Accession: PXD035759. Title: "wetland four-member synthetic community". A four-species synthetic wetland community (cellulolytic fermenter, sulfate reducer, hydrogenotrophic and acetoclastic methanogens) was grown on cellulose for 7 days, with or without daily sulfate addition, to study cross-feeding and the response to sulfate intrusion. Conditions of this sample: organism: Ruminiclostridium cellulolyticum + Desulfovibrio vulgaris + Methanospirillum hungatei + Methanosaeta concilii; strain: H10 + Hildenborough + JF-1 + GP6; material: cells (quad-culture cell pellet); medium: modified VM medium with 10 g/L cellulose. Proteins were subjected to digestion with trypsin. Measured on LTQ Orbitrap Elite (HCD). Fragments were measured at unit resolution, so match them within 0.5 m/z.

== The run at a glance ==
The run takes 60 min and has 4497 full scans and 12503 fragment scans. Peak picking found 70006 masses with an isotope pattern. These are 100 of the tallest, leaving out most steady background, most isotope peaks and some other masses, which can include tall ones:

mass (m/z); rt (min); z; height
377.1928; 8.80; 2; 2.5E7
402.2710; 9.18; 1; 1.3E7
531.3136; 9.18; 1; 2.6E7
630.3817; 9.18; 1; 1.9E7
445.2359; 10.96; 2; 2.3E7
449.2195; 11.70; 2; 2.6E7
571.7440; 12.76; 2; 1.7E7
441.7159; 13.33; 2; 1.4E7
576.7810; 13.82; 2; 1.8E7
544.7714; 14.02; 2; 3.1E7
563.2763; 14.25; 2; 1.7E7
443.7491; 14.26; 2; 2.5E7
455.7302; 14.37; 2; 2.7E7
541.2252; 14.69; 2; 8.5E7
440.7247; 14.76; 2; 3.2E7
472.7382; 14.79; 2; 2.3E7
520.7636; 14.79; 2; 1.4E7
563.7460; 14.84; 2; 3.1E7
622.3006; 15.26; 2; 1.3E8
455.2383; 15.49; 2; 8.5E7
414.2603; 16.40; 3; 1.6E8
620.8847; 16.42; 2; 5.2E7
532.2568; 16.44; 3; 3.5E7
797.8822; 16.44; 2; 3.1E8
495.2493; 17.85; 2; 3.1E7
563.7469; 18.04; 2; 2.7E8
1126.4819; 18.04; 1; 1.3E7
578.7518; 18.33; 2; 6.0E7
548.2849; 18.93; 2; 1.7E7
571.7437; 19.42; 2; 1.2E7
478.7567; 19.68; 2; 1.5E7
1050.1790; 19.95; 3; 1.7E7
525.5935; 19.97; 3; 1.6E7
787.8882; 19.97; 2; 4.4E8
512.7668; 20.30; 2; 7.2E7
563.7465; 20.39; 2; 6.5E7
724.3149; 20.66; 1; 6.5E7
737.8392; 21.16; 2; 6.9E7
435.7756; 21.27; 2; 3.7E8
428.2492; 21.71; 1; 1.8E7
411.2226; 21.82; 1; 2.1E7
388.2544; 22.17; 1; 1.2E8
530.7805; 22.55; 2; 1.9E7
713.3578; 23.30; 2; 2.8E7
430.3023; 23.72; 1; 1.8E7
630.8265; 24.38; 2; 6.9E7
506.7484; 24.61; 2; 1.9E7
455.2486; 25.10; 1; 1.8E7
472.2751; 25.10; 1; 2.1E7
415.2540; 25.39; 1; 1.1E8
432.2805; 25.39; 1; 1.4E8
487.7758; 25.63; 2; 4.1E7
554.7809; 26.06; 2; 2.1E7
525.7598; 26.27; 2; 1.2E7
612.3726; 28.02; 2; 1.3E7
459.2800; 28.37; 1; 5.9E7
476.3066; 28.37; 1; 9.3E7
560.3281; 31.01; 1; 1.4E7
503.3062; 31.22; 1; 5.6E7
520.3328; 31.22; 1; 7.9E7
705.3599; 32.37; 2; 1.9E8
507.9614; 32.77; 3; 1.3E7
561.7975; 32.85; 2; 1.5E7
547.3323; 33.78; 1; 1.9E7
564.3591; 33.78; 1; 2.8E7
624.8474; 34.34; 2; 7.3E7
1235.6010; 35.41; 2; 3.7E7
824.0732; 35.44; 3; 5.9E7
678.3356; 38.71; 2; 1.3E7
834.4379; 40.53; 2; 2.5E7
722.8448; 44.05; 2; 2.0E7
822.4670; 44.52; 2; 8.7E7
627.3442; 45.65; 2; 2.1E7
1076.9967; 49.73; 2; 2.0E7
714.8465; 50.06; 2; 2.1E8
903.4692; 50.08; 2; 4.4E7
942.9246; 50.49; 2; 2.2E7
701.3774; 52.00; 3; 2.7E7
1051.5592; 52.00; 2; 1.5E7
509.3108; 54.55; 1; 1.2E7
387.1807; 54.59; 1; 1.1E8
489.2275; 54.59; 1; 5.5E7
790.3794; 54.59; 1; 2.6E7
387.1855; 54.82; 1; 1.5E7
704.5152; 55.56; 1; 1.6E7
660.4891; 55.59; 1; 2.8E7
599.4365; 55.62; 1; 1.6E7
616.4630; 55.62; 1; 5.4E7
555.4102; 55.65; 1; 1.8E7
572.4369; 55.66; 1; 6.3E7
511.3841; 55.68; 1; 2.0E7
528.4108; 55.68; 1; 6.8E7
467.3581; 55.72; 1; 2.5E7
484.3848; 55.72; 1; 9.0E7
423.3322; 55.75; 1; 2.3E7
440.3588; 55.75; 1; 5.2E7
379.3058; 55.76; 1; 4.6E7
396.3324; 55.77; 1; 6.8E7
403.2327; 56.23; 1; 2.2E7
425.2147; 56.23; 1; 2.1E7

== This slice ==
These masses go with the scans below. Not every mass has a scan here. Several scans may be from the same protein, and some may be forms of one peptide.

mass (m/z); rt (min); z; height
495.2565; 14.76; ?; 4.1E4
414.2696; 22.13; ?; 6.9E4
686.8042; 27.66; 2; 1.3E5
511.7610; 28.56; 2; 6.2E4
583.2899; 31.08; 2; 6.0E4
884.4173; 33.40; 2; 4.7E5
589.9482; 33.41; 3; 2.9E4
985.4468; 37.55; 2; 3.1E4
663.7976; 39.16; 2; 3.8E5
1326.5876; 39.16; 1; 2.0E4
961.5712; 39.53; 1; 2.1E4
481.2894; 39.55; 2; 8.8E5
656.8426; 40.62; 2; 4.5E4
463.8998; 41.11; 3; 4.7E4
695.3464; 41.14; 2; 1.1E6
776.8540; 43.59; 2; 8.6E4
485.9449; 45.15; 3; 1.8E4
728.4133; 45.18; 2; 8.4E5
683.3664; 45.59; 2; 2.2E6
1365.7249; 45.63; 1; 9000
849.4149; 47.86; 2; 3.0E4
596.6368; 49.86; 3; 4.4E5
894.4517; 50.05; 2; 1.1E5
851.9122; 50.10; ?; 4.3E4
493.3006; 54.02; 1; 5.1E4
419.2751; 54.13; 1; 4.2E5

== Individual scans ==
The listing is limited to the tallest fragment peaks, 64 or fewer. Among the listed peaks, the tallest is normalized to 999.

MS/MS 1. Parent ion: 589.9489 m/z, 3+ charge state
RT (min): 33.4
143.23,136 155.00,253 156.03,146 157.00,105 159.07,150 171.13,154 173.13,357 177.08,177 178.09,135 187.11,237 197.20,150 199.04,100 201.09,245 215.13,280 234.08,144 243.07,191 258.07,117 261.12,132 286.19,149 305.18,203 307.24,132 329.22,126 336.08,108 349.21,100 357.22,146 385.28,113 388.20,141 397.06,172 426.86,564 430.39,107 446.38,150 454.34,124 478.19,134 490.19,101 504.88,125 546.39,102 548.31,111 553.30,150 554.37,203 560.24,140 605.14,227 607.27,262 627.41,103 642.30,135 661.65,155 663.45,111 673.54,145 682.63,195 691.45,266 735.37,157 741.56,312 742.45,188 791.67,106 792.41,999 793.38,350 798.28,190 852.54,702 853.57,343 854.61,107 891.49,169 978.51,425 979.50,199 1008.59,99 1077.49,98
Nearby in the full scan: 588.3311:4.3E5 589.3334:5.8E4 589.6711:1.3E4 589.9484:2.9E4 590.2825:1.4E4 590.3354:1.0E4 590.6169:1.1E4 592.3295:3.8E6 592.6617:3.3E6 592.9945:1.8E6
Identified fragments: y2 +SK 234.08, y3 +D 349.21, y4 +E 478.19, y5 +E 607.27, y6 +Q 735.37, y7 +G 792.41, y8 +V 891.49, y8 2+ 446.38, y9 +S 978.51, y10 +V 1077.49, b6 691.45, b3-H2O 388.20, b8-H2O 2+ 430.39, a2 215.13, a6 663.45, y7 M+1 793.38, y9 M+1 979.50
Shortlist:
1. ELYDGIVSVGQEEDSK [very high, 99%]
Protein: Peptidase M16 domain protein (Ccel_2447, B8I611)

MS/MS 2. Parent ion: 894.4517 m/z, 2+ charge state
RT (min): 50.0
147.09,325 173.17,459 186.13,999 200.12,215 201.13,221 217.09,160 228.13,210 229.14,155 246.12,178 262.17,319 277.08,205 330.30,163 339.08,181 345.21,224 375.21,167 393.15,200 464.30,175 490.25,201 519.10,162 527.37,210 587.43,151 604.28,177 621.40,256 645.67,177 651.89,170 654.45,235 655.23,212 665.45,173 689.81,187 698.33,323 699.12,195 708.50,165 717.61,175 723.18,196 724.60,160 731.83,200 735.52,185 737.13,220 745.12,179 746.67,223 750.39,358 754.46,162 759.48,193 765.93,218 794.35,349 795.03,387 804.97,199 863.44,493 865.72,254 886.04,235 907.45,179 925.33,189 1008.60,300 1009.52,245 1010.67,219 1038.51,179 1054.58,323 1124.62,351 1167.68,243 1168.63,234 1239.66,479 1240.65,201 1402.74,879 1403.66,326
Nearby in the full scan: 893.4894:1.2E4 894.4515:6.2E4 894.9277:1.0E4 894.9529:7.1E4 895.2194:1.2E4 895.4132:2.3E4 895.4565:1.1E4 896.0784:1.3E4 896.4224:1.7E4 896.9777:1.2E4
Identified fragments: y1 +K 147.09, y2 +V 246.12, y3 +F 393.15, y5 +NN 621.40, y6 +E 750.39, y7 +L 863.44, y9 +NF 1124.62, y10 +D 1239.66, y11 +Y 1402.74, y12 2+ +K 765.93, y13 2+ +G 794.35, b2 +SL 201.13, b9 1038.51, b10 +E 1167.68, b12 2+ +NN 698.33, y2-H2O 228.13, y3-H2O 375.21, y4-NH3 490.25, y5-NH3 604.28, b8-H2O 907.45, a2 173.17, y10 M+1 1240.65, y11 M+1 1403.66
Shortlist:
1. SLGKYDNFLENNFVK [very high, 99%]
Protein: Extracellular solute-binding protein family 1 (Ccel_2112, B8I424)

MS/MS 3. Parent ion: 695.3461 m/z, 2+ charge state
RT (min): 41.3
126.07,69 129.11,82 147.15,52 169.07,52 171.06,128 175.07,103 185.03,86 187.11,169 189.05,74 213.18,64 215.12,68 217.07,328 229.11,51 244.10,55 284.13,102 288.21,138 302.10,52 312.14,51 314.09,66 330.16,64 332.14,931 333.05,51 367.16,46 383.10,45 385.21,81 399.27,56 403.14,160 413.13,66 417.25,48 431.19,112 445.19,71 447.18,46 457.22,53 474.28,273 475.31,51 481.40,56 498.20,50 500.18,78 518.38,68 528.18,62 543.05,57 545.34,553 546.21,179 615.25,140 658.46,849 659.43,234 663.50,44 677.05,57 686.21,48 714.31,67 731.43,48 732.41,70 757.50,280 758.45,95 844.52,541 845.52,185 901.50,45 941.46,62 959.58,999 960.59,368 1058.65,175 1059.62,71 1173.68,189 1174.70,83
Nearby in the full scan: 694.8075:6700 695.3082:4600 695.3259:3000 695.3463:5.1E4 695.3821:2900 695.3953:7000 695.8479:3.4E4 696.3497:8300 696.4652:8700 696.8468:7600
Identified fragments: y1 +R 175.07, y2 +L 288.21, y3 +E 417.25, y4 +G 474.28, y5 +A 545.34, y6 +I 658.46, y7 +V 757.50, y8 +S 844.52, y9 +D 959.58, y10 +V 1058.65, y11 +D 1173.68, b2 +TD 217.07, b3 +D 332.14, b4 +V 431.19, b5 +D 546.21, b7 +SV 732.41, y3-H2O 399.27, y4-NH3 457.22, y9-H2O 941.46, b3-H2O 314.09, b4-H2O 413.13, b5-H2O 528.18, b6-H2O 615.25, b7-H2O 714.31, a2 189.05, a4 403.14, a5 518.38, y4 M+1 475.31, y6 M+1 659.43, y7 M+1 758.45, y9 M+1 960.59, y10 M+1 1059.62, y11 M+1 1174.70
Shortlist:
1. TDDVDSVIAGELR [very high, 99%]
Protein: Peptidase M16 domain protein (Ccel_2447, B8I611)

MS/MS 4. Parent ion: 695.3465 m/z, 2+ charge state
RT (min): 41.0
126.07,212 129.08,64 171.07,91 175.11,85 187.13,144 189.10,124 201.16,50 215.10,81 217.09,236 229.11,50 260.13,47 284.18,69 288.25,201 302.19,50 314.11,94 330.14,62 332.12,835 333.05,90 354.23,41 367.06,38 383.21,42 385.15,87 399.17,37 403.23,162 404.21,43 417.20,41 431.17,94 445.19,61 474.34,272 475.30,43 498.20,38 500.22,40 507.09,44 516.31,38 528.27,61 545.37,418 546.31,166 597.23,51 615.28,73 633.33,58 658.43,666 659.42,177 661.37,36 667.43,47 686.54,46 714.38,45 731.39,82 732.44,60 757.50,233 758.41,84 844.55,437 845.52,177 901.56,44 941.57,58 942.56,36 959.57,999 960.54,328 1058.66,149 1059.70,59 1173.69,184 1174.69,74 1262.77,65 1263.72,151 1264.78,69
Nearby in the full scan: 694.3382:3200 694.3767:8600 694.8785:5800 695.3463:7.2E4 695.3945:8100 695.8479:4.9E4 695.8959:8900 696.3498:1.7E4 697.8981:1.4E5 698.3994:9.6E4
Same precursor as scan 3 and at about the same time. Shared peaks include that scan's y4, y5, y6, y7, y8, y9, y10 and y11.
Identified fragments: y1 +R 175.11, y2 +L 288.25, y3 +E 417.20, y4 +G 474.34, y5 +A 545.37, y6 +I 658.43, y7 +V 757.50, y8 +S 844.55, y9 +D 959.57, y10 +V 1058.66, y11 +D 1173.69, b2 +TD 217.09, b3 +D 332.12, b4 +V 431.17, b5 +D 546.31, b6 +S 633.33, y9-H2O 941.57, b3-H2O 314.11, b5-H2O 528.27, b6-H2O 615.28, b7-H2O 714.38, a2 189.10, a4 403.23, precursor-H2O 2+ 686.54, y4 M+1 475.30, y6 M+1 659.42, y7 M+1 758.41, y9 M+1 960.54, y10 M+1 1059.70, y11 M+1 1174.69
Shortlist:
1. TDDVDSVIAGELR [very high, 99%]
Protein: Peptidase M16 domain protein (Ccel_2447, B8I611)

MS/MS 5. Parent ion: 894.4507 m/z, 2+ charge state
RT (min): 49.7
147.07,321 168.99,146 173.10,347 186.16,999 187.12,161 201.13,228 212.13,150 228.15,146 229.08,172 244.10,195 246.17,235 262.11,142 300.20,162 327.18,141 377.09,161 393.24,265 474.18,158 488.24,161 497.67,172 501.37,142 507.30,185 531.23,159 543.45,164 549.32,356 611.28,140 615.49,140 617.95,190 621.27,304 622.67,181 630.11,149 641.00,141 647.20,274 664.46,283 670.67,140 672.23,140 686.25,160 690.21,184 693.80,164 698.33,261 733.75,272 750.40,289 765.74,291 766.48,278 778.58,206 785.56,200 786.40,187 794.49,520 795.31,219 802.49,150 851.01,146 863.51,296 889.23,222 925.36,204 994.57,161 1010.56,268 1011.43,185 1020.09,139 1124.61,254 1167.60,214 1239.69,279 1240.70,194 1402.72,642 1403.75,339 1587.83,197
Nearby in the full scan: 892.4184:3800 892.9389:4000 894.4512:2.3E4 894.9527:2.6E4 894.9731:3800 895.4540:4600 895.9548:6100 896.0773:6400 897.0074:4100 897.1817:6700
The same precursor as scan 2 and at about the same time. Recurring here: scan 2's y3, y5, y6, y7, y9, y10, y11 and y13 2+.
Identified fragments: y1 +K 147.07, y2 +V 246.17, y3 +F 393.24, y4 +N 507.30, y5 +N 621.27, y6 +E 750.40, y7 +L 863.51, y8 +F 1010.56, y9 +N 1124.61, y10 +D 1239.69, y11 +Y 1402.72, y13 +GK 1587.83, y13 2+ 794.49, y14 2+ +L 851.01, b2 +SL 201.13, b5 +GKY 549.32, b6 +D 664.46, b8 +NF 925.36, b10 +LE 1167.60, b12 2+ +NN 698.33, y2-H2O 228.15, y2-NH3 229.08, y13-H2O 2+ 785.56, b5-H2O 531.23, a2 173.10, y8 M+1 1011.43, y10 M+1 1240.70, y11 M+1 1403.75
Shortlist:
1. SLGKYDNFLENNFVK [very high, 99%]
Protein: Extracellular solute-binding protein family 1 (Ccel_2112, B8I424)

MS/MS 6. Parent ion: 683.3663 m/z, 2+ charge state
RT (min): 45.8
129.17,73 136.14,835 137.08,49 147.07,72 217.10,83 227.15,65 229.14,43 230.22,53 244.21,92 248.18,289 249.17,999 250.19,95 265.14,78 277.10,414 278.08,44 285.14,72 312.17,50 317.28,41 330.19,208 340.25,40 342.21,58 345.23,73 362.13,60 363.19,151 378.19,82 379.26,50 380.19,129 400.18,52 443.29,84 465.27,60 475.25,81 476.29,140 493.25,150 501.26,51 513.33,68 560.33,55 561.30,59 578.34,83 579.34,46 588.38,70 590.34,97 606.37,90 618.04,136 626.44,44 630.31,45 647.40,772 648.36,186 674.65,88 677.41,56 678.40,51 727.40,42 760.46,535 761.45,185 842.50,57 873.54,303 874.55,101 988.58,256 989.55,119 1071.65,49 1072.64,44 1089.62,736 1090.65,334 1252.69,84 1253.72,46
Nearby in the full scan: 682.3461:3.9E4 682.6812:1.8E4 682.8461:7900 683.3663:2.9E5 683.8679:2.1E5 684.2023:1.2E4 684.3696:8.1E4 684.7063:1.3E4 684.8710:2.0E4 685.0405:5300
Identified fragments: y1 +K 147.07, y2 +T 248.18, y3 +D 363.19, y4 +L 476.29, y5 +N 590.34, y6 +G 647.40, y7 +L 760.46, y8 +L 873.54, y9 +D 988.58, y10 +T 1089.62, y11 +Y 1252.69, b2 +LY 277.10, b3 +T 378.19, b4 +D 493.25, b5 +L 606.37, y1-H2O 129.17, y2-H2O 230.22, y3-H2O 345.23, y6-NH3 630.31, y10-H2O 1071.65, y11-H2O 2+ 618.04, b4-H2O 475.25, b5-H2O 588.38, a2 249.17, a4 465.27, a5 578.34, precursor-H2O 2+ 674.65, imm. Y 136.14, y6 M+1 648.36, y7 M+1 761.45, y8 M+1 874.55, y9 M+1 989.55, y10 M+1 1090.65, y11 M+1 1253.72
Shortlist:
1. LYTDLLGNLDTK [very high, 99%]
Protein: Peptidase M16 domain protein (Ccel_2447, B8I611)

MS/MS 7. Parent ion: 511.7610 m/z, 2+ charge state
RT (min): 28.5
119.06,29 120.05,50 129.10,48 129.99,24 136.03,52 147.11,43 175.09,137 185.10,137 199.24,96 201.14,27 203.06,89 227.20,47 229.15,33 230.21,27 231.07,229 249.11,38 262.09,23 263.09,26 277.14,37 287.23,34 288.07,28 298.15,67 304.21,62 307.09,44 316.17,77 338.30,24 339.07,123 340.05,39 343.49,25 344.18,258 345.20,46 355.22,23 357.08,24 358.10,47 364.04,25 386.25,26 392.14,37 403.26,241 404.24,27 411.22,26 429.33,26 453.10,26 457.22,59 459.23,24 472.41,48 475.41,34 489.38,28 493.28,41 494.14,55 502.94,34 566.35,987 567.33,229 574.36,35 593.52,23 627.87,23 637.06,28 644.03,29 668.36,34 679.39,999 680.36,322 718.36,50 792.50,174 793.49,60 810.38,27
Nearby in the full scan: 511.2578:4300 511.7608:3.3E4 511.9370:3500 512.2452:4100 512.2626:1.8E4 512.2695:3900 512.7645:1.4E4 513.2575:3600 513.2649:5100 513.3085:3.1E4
Identified fragments: y1 +R 175.09, y2 +E 304.21, y3 +V 403.26, y4 +Y 566.35, y5 +L 679.39, y6 +I 792.50, b2 +DD 231.07, b3 +I 344.18, b4 +L 457.22, y3-NH3 386.25, a2 203.06, a3 316.17, imm. Y 136.03, y3 M+1 404.24, y4 M+1 567.33, y5 M+1 680.36, y6 M+1 793.49
Shortlist:
1. DDILYVER [very high, 99%]
Protein: Probable septum site-determining protein MinC (minC, B8I6C2)

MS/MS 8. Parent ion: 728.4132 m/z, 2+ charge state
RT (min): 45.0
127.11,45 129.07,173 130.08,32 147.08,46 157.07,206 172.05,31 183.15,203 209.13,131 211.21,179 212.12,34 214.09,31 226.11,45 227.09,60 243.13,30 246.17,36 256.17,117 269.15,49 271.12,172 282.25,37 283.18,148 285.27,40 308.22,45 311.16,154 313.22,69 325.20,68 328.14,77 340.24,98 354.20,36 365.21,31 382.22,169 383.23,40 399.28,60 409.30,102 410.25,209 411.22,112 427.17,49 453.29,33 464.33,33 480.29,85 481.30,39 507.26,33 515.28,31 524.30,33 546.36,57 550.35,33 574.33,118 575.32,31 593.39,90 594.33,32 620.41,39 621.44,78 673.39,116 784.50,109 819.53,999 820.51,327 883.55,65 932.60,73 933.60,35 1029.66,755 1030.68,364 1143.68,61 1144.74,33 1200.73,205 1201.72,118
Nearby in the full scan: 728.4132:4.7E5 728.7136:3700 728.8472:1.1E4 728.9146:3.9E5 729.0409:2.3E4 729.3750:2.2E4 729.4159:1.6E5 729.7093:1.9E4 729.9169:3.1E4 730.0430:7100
Identified fragments: y1 +K 147.08, y2 +V 246.17, y4 +AY 480.29, y5 +L 593.39, y7 +PE 819.53, y8 +I 932.60, y9 +P 1029.66, y10 +N 1143.68, y11 +G 1200.73, b2 +GV 157.07, b3 +V 256.17, b4 +G 313.22, b5 +N 427.17, b6 +P 524.30, b5-NH3 410.25, b6-NH3 507.26, b7-NH3 620.41, a4 285.27, a5 399.28, a2 or y1-H2O 129.07, y3 or b5-H2O 409.30, y5 M+1 594.33, y7 M+1 820.51, y8 M+1 933.60, y9 M+1 1030.68, y10 M+1 1144.74, y11 M+1 1201.72
Shortlist:
1. GVVGNPIPELAYVK [very high, 99%]
Protein: Probable septum site-determining protein MinC (minC, B8I6C2)

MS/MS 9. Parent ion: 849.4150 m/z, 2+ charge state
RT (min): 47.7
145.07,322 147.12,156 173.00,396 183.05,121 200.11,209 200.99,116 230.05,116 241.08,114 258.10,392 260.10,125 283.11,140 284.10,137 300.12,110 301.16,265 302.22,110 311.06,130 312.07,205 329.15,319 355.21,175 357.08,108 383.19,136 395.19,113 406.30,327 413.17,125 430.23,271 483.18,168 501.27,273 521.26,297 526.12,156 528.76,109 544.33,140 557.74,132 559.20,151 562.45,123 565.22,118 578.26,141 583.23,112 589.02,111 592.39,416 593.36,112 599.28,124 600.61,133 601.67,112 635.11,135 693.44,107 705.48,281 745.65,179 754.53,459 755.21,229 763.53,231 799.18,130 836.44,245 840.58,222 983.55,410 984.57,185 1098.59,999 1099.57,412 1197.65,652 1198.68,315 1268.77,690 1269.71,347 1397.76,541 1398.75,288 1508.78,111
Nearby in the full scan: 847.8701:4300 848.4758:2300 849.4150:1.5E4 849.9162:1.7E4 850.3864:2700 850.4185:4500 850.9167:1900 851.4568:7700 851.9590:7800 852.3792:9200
Identified fragments: y1 +K 147.12, y3 +MK 406.30, y4 +D 521.26, y5 +A 592.39, y6 +I 705.48, y7 +M 836.44, y8 +F 983.55, y9 +D 1098.59, y10 +V 1197.65, y10 2+ 599.28, y11 +A 1268.77, y11 2+ 635.11, y12 +E 1397.76, y13 2+ +Q 763.53, y14 2+ +A 799.18, b2 +TA 173.00, b3 +Q 301.16, b4 +E 430.23, b5 +A 501.27, y13-NH3 1508.78, y13-H2O 2+ 754.53, b3-H2O 283.11, b4-NH3 413.17, b5-H2O 483.18, b6-NH3 583.23, a2 145.07, precursor-H2O 2+ 840.58, y5 M+1 593.36, y8 M+1 984.57, y9 M+1 1099.57, y10 M+1 1198.68, y11 M+1 1269.71, y12 M+1 1398.75
Shortlist:
1. TAQEAVDFMIADMKK [very high, 99%]
Protein: Extracellular solute-binding protein family 1 (Ccel_2112, B8I424)

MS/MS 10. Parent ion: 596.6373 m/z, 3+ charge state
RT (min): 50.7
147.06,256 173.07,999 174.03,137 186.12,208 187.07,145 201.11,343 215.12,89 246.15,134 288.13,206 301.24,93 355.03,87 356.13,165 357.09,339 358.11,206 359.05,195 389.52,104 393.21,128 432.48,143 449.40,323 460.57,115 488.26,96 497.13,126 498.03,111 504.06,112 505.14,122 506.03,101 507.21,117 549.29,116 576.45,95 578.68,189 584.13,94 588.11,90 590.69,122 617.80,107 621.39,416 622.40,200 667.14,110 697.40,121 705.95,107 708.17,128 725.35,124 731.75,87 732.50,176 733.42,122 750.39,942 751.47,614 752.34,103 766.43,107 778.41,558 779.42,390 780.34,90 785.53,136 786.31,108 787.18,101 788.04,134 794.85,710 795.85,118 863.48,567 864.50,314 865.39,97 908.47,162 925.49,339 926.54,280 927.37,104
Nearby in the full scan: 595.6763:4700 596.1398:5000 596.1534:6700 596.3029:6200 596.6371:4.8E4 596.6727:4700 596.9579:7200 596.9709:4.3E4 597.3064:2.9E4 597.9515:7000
The same neutral mass as scan 2, in a different charge state. The peaks in common include that scan's b2, y1, y2, y3, y5, y6, y7 and y13 2+.
Identified fragments: y1 +K 147.06, y2 +V 246.15, y3 +F 393.21, y4 +N 507.21, y5 +N 621.39, y6 +E 750.39, y7 +L 863.48, y7 2+ 432.48, y13 2+ 794.85, b2 +SL 201.11, b5 +GKY 549.29, b7 +DN 778.41, b8 +F 925.49, a2 173.07, precursor-H2O 3+ 590.69, y5 M+1 622.40, y7 M+1 864.50
Shortlist:
1. SLGKYDNFLENNFVK [very high, 99%]
Protein: Extracellular solute-binding protein family 1 (Ccel_2112, B8I424)

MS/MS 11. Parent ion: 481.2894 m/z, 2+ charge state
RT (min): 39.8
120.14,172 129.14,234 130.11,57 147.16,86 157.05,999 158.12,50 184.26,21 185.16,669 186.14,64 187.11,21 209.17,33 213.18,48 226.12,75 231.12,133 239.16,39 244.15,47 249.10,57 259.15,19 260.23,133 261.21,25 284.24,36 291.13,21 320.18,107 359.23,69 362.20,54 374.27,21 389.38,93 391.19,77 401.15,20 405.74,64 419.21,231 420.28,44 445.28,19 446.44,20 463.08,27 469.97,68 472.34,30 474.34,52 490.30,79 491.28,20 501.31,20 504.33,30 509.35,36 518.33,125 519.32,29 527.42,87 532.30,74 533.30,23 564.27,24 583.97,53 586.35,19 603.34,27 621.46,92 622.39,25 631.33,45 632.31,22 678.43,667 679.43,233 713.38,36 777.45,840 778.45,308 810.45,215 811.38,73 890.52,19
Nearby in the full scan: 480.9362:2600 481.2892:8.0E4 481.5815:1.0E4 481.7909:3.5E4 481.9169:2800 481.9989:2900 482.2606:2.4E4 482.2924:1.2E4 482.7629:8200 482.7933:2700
Identified fragments: y1 +K 147.16, y2 +I 260.23, y3 +V 359.23, y4 +D 474.34, y5 +F 621.46, y6 +G 678.43, y7 +V 777.45, y7 2+ 389.38, y8 +L 890.52, b2 +AL 185.16, b3 +V 284.24, y1-H2O 129.14, a2 157.05, precursor-H2O 2+ 472.34, imm. F 120.14, y5 M+1 622.39, y6 M+1 679.43, y7 M+1 778.45
Shortlist:
1. ALVGFDVIK [very high, 99%]
Protein: Peptidase M16 domain protein (Ccel_2447, B8I611)

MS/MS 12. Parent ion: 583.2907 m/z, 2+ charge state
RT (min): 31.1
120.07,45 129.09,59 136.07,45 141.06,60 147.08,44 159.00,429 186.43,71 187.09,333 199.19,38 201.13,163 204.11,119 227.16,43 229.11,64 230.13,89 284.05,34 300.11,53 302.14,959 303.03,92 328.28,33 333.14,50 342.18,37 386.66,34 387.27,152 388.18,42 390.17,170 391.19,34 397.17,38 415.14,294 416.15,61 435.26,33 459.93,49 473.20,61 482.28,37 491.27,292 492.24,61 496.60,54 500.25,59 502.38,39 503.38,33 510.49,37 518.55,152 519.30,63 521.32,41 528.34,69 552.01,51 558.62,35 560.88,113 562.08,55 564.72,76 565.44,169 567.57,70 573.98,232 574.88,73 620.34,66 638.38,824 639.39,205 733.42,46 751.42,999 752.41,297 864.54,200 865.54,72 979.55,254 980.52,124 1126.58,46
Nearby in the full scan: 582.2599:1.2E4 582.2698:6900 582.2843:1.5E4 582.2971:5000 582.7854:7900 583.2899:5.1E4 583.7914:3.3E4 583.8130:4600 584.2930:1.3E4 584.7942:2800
Identified fragments: y1 +K 147.08, y2 +G 204.11, y3 +E 333.14, y4 +G 390.17, y5 +T 491.27, y6 +F 638.38, y7 +I 751.42, y8 +I 864.54, y9 +D 979.55, b2 +DA 187.09, b3 +D 302.14, b4 +I 415.14, b5 +I 528.34, y1-H2O 129.09, y5-H2O 473.20, y6-H2O 620.34, y7-H2O 733.42, b3-H2O 284.05, b4-H2O 397.17, a2 159.00, a4 387.27, a5 500.25, imm. F 120.07, y4 M+1 391.19, b4 M+1 416.15, y5 M+1 492.24, y6 M+1 639.39, y7 M+1 752.41, y8 M+1 865.54, y9 M+1 980.52
Shortlist:
1. DADIIFTGEGK [very high, 99%]
Protein: Glycerate kinase (Ccel_2611, B8I6U7)

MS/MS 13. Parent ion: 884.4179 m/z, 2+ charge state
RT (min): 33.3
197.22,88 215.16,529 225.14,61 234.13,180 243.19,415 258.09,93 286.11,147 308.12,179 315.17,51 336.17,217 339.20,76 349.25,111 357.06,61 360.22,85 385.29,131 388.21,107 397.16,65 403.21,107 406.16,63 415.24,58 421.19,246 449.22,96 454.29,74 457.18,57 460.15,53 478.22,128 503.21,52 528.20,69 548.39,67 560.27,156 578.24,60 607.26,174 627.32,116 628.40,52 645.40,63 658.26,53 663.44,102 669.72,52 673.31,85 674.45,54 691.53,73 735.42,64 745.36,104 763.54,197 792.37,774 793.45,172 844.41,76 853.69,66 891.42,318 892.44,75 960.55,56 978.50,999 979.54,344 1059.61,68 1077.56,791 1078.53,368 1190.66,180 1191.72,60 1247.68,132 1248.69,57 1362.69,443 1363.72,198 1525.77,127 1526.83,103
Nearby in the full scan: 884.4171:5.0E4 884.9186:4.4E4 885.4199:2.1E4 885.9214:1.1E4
Same neutral mass as scan 1, at another charge and at about the same time. Shared peaks include that scan's y3, y4, y5, y6, y7, y8, y9 and y10.
Identified fragments: y2 +SK 234.13, y3 +D 349.25, y4 +E 478.22, y5 +E 607.26, y6 +Q 735.42, y7 +G 792.37, y8 +V 891.42, y9 +S 978.50, y10 +V 1077.56, y11 +I 1190.66, y12 +G 1247.68, y13 +D 1362.69, y14 +Y 1525.77, y14 2+ 763.54, b2 +EL 243.19, b3 +Y 406.16, b5 +DG 578.24, b6 +I 691.53, y9-H2O 960.55, y10-H2O 1059.61, b2-H2O 225.14, b3-H2O 388.21, b4-H2O 503.21, b5-H2O 560.27, b6-H2O 673.31, a2 215.16, a6 663.44, y7 M+1 793.45, y8 M+1 892.44, y9 M+1 979.54, y10 M+1 1078.53, y11 M+1 1191.72, y12 M+1 1248.69, y13 M+1 1363.72, y14 M+1 1526.83
Shortlist:
1. ELYDGIVSVGQEEDSK [very high, 99%]
Protein: Peptidase M16 domain protein (Ccel_2447, B8I611)

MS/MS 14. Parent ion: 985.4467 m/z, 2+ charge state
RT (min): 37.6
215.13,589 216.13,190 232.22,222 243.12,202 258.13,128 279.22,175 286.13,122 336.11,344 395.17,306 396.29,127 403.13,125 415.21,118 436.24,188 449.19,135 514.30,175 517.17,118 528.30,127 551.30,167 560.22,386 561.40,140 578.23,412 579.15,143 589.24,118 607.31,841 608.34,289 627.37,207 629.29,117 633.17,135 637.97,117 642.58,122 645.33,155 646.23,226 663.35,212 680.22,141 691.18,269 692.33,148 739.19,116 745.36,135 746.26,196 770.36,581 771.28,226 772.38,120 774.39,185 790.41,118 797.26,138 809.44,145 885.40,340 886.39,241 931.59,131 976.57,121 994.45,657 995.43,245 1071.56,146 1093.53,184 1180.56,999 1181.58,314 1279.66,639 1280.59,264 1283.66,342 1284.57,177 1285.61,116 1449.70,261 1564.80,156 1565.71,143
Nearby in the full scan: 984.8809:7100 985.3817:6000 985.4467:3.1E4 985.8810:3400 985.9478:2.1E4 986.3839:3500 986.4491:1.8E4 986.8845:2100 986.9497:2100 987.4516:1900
Relative to scan 1, this peptide measures about 202.05 Da heavier. Shifted by that mass: that scan's y2 to 436.24 (y4 here), y3 to 551.30 (y5 here), y4 to 680.22 (y6 here), y5 to 809.44 (y7 here), y7 to 994.45 (y9 here).
Identified fragments: y4 436.24, y5 +D 551.30, y6 +E 680.22, y7 +E 809.44, y9 +GQ 994.45, y10 +V 1093.53, y11 +S 1180.56, y12 +V 1279.66, y14 +GI 1449.70, y15 +D 1564.80, b2 +EL 243.12, b5 +YDG 578.23, b7 +IV 790.41, b5-H2O 560.22, a2 215.13, a6 663.35, b5-H2O M+1 561.40, b5 M+1 579.15, y9 M+1 995.43, y11 M+1 1181.58, y12 M+1 1280.59, y15 M+1 1565.71
Shortlist:
1. ELYDGIVSVGQEEDSKSD [very high, 99%]
Protein: Peptidase M16 domain protein (Ccel_2447, B8I611)

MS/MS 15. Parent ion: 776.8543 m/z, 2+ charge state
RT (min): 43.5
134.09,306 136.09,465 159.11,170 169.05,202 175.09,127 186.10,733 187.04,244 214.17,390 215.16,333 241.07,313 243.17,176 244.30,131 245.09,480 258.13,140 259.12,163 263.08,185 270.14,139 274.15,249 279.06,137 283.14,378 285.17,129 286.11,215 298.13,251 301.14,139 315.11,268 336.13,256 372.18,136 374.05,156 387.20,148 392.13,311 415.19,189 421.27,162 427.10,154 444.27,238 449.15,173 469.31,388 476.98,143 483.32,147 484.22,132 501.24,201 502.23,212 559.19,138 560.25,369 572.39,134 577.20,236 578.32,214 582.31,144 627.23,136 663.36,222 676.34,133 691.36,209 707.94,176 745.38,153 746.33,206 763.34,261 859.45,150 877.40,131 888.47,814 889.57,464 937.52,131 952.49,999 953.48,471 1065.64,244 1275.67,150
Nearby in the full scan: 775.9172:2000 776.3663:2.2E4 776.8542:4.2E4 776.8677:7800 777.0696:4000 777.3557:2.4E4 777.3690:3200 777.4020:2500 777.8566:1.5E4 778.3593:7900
Against scan 13, the neutral mass is about 215.13 Da lighter. Recurring here: that scan's b2 and b6. Shifted by that mass: scan 13's y3 to 134.09 (y1 here), y4 to 263.08 (y2 here), y5 to 392.13 (y3 here), y7 to 577.20 (y5 here), y8 to 676.34 (y6 here).
Identified fragments: y1 +D 134.09, y2 +E 263.08, y3 +E 392.13, y5 +GQ 577.20, y6 +V 676.34, y7 +S 763.34, b2 +EL 243.17, b6 691.36, b8 +VS 877.40, y2-H2O 245.09, y3-H2O 374.05, y4-H2O 502.23, y5-H2O 559.19, y7-H2O 745.38, y7-NH3 746.33, b5-H2O 560.25, b8-H2O 859.45, a6 663.36, imm. Y 136.09
Shortlist:
1. ELYDGIVSVGQEED [very high, 99%]
Protein: Peptidase M16 domain protein (Ccel_2447, B8I611)

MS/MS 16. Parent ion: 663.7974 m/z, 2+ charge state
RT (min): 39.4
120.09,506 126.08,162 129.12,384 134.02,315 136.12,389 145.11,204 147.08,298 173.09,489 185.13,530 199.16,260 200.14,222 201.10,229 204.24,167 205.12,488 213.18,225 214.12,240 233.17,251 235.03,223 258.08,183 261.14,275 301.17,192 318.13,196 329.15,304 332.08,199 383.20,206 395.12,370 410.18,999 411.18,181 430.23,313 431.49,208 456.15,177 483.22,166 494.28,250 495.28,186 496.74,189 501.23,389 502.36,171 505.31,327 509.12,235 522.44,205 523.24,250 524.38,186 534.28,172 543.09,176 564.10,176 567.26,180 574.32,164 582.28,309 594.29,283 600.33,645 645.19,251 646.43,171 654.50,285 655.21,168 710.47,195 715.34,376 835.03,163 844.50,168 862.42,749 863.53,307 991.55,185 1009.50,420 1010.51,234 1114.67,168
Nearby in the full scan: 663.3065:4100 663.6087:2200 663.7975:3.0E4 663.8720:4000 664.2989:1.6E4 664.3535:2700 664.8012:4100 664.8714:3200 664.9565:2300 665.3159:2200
Relative to scan 9, the neutral mass is about 371.24 Da lighter. Recurring here: that scan's b2, b3, b4 and b5.
Identified fragments: y1 +D 134.02, y2 +A 205.12, y3 +I 318.13, b2 +TA 173.09, b3 +Q 301.17, b4 +E 430.23, b5 +A 501.23, b6 +V 600.33, b7 +D 715.34, b8 +F 862.42, b9 +M(+15.99) 1009.50, y5-H2O 594.29, b5-H2O 483.22, b6-H2O 582.28, b8-H2O 844.50, a2 145.11, imm. F 120.09, b5 M+1 502.36, b8 M+1 863.53, b9 M+1 1010.51
Shortlist:
1. TAQEAVDFM(+15.99)IAD [very high, 99%]
Protein: Extracellular solute-binding protein family 1 (Ccel_2112, B8I424)

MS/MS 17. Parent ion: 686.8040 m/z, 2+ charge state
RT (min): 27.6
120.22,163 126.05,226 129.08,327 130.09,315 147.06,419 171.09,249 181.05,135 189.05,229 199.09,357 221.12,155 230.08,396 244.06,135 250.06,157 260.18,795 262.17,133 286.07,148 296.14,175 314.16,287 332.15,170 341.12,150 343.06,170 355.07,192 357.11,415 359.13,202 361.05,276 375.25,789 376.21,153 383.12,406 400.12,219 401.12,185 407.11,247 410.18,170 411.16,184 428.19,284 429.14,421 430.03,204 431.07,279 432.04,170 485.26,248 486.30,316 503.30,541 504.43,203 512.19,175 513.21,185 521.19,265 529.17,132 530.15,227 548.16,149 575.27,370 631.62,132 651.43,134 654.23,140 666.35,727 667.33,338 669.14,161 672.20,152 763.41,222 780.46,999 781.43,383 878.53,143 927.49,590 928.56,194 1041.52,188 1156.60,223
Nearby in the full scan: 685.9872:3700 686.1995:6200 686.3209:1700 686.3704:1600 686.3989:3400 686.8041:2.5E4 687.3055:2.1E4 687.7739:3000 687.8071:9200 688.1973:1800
Identified fragments: y1 +K 147.06, y2 +L 260.18, y3 +D 375.25, y4 +Q 503.30, y5 +Y 666.35, y6 +N 780.46, y7 +F 927.49, y8 +N 1041.52, y8 2+ 521.19, y9 +D 1156.60, b3 +ESD 332.15, y1-H2O 129.08, y4-H2O 485.26, y4-NH3 486.30, y6-NH3 763.41, b2-H2O 199.09, b3-H2O 314.16, b4-H2O 428.19, b4-NH3 429.14, b5-H2O 575.27, a2 189.05, imm. F 120.22, y3 M+1 376.21, y4 M+1 504.43, y5 M+1 667.33, y6 M+1 781.43, y7 M+1 928.56
Shortlist:
1. ESDNFNYQDLK [very high, 99%]
Protein: protein-glutamate O-methyltransferase (Ccel_1727, B8I2T5)

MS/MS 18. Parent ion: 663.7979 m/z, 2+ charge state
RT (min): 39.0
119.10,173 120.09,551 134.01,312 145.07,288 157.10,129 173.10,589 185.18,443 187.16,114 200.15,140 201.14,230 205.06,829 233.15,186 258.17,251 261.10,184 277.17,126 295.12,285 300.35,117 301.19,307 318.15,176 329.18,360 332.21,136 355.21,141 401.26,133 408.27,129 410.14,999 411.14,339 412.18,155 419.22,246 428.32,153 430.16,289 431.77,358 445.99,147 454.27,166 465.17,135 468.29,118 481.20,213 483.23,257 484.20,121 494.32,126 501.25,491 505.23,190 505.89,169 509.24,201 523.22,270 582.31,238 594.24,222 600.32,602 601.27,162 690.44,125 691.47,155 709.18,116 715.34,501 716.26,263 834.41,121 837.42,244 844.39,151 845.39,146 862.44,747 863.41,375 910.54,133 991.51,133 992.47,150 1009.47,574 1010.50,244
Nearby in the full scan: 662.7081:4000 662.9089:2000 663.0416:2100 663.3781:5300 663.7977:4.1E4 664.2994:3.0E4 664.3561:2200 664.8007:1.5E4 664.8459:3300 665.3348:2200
The same precursor as scan 16 and at about the same time. The peaks in common include scan 16's b5, b6, b7, b8, b9, y1, y2 and y3.
Identified fragments: y1 +D 134.01, y2 +A 205.06, y3 +I 318.15, y4 +M(+15.99) 465.17, b2 +TA 173.10, b3 +Q 301.19, b4 +E 430.16, b5 +A 501.25, b6 +V 600.32, b7 +D 715.34, b8 +F 862.44, b9 +M(+15.99) 1009.47, y5-H2O 594.24, b5-H2O 483.23, b6-H2O 582.31, b8-H2O 844.39, b9-H2O 991.51, b9-NH3 992.47, a2 145.07, a8 834.41, imm. F 120.09, b6 M+1 601.27, b7 M+1 716.26, b8 M+1 863.41, b9 M+1 1010.50
Shortlist:
1. TAQEAVDFM(+15.99)IAD [very high, 99%]
Protein: Extracellular solute-binding protein family 1 (Ccel_2112, B8I424)

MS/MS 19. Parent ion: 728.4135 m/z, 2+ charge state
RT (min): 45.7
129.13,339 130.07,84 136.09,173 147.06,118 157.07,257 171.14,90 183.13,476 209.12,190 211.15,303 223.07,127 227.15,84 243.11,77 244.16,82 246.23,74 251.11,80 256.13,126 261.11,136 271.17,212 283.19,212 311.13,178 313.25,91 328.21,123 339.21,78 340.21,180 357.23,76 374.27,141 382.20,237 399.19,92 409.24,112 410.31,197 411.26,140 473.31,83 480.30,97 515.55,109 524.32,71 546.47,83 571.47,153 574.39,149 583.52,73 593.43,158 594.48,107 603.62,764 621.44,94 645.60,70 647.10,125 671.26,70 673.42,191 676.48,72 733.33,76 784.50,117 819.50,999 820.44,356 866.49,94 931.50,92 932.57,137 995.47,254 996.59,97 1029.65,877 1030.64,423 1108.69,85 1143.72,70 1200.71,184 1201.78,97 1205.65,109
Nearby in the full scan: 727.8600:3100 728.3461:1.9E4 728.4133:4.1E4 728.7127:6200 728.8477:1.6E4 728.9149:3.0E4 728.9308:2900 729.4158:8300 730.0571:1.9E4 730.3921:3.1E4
The same precursor as scan 8. Recurring here: scan 8's y2, y4, y5, y7, y8, y9, y10 and y11.
Identified fragments: y1 +K 147.06, y2 +V 246.23, y4 +AY 480.30, y5 +L 593.43, y7 +PE 819.50, y8 +I 932.57, y9 +P 1029.65, y9 2+ 515.55, y10 +N 1143.72, y11 +G 1200.71, b2 +GV 157.07, b3 +V 256.13, b4 +G 313.25, b6 +NP 524.32, a2 129.13, a5 399.19, y3 or b5-H2O 409.24, b5-NH3 or y7 2+ 410.31, imm. Y 136.09, y7 M+1 820.44, y9 M+1 1030.64, y11 M+1 1201.78
Shortlist:
1. GVVGNPIPELAYVK [very high, 99%]
Protein: Probable septum site-determining protein MinC (minC, B8I6C2)

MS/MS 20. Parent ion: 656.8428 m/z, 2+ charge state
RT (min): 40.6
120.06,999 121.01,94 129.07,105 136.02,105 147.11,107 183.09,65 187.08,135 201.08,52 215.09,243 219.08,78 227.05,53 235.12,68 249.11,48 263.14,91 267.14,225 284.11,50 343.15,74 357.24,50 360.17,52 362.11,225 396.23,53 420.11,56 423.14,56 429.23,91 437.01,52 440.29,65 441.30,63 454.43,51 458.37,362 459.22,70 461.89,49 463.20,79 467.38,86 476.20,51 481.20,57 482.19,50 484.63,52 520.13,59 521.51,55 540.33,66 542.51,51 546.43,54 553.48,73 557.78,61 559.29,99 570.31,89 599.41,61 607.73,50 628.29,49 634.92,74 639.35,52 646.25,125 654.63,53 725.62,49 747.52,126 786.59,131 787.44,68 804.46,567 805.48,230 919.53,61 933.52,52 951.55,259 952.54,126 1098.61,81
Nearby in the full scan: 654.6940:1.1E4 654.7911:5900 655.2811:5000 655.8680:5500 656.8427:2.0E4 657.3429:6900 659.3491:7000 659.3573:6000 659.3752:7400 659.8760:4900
Identified fragments: y1 +K 147.11, y4 +PTI 458.37, y5 +T 559.29, y6 +S 646.25, y7 +T 747.52, y8 +G 804.46, y9 +F 951.55, y10 +F 1098.61, b2 +VN(+0.98) 215.09, b3 +F 362.11, y1-H2O 129.07, y3-H2O 343.15, y4-H2O 440.29, y6-H2O 628.29, y8-H2O 786.59, y9-H2O 933.52, y9-H2O 2+ 467.38, a2 187.08, a4 481.20, a6 639.35, imm. F 120.06, y4 M+1 459.22, y8 M+1 805.48
Shortlist:
1. VN(+0.98)FFGTSTPTIK [very high, 98%]
Protein: cellulase (Ccel_2017, B8I3M0)

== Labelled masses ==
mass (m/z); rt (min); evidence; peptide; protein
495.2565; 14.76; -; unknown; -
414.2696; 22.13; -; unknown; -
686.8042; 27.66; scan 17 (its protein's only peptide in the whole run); ESDNFNYQDLK; protein-glutamate O-methyltransferase (B8I2T5) (rests on one peptide)
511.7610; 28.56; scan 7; DDILYVER; minC
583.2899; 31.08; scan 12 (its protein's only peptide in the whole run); DADIIFTGEGK; Glycerate kinase (B8I6U7) (rests on one peptide)
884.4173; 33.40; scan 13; ELYDGIVSVGQEEDSK; Peptidase M16 domain protein (B8I611)
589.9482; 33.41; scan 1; ELYDGIVSVGQEEDSK; Peptidase M16 domain protein (B8I611)
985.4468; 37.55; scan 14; ELYDGIVSVGQEEDSKSD; Peptidase M16 domain protein (B8I611)
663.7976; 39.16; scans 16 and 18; TAQEAVDFM(+15.99)IAD; Extracellular solute-binding protein family 1 (B8I424)
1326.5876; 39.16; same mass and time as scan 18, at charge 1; TAQEAVDFM(+15.99)IAD; Extracellular solute-binding protein family 1 (B8I424)
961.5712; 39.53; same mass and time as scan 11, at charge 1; ALVGFDVIK; Peptidase M16 domain protein (B8I611)
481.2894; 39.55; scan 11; ALVGFDVIK; Peptidase M16 domain protein (B8I611)
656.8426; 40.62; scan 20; VN(+0.98)FFGTSTPTIK; cellulase (B8I3M0)
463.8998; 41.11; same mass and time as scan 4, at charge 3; TDDVDSVIAGELR; Peptidase M16 domain protein (B8I611)
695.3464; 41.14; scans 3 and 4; TDDVDSVIAGELR; Peptidase M16 domain protein (B8I611)
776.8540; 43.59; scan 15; ELYDGIVSVGQEED; Peptidase M16 domain protein (B8I611)
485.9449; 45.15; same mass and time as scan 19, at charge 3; GVVGNPIPELAYVK; minC
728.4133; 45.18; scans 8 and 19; GVVGNPIPELAYVK; minC
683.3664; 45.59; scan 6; LYTDLLGNLDTK; Peptidase M16 domain protein (B8I611)
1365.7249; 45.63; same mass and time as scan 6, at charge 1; LYTDLLGNLDTK; Peptidase M16 domain protein (B8I611)
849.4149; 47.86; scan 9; TAQEAVDFMIADMKK; Extracellular solute-binding protein family 1 (B8I424)
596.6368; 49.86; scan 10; SLGKYDNFLENNFVK; Extracellular solute-binding protein family 1 (B8I424)
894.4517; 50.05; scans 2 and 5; SLGKYDNFLENNFVK; Extracellular solute-binding protein family 1 (B8I424)
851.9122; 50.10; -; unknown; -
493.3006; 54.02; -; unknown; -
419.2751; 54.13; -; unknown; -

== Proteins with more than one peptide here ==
- Scans 1, 3, 4, 6, 11, 13, 14 and 15: 6 peptides of Peptidase M16 domain protein (Ccel_2447, B8I611). These scans cover residues 412-424, 609-620, 994-1011 and 1097-1105 of its 1137 residues.
- Scans 2, 5, 9, 10, 16 and 18: 3 peptides of Extracellular solute-binding protein family 1 (Ccel_2112, B8I424). These scans cover residues 405-419 and 429-443 of its 449 residues.
- Scans 7, 8 and 19: 2 peptides of Probable septum site-determining protein MinC (minC, B8I6C2). These scans cover residues 203-224 of its 229 residues.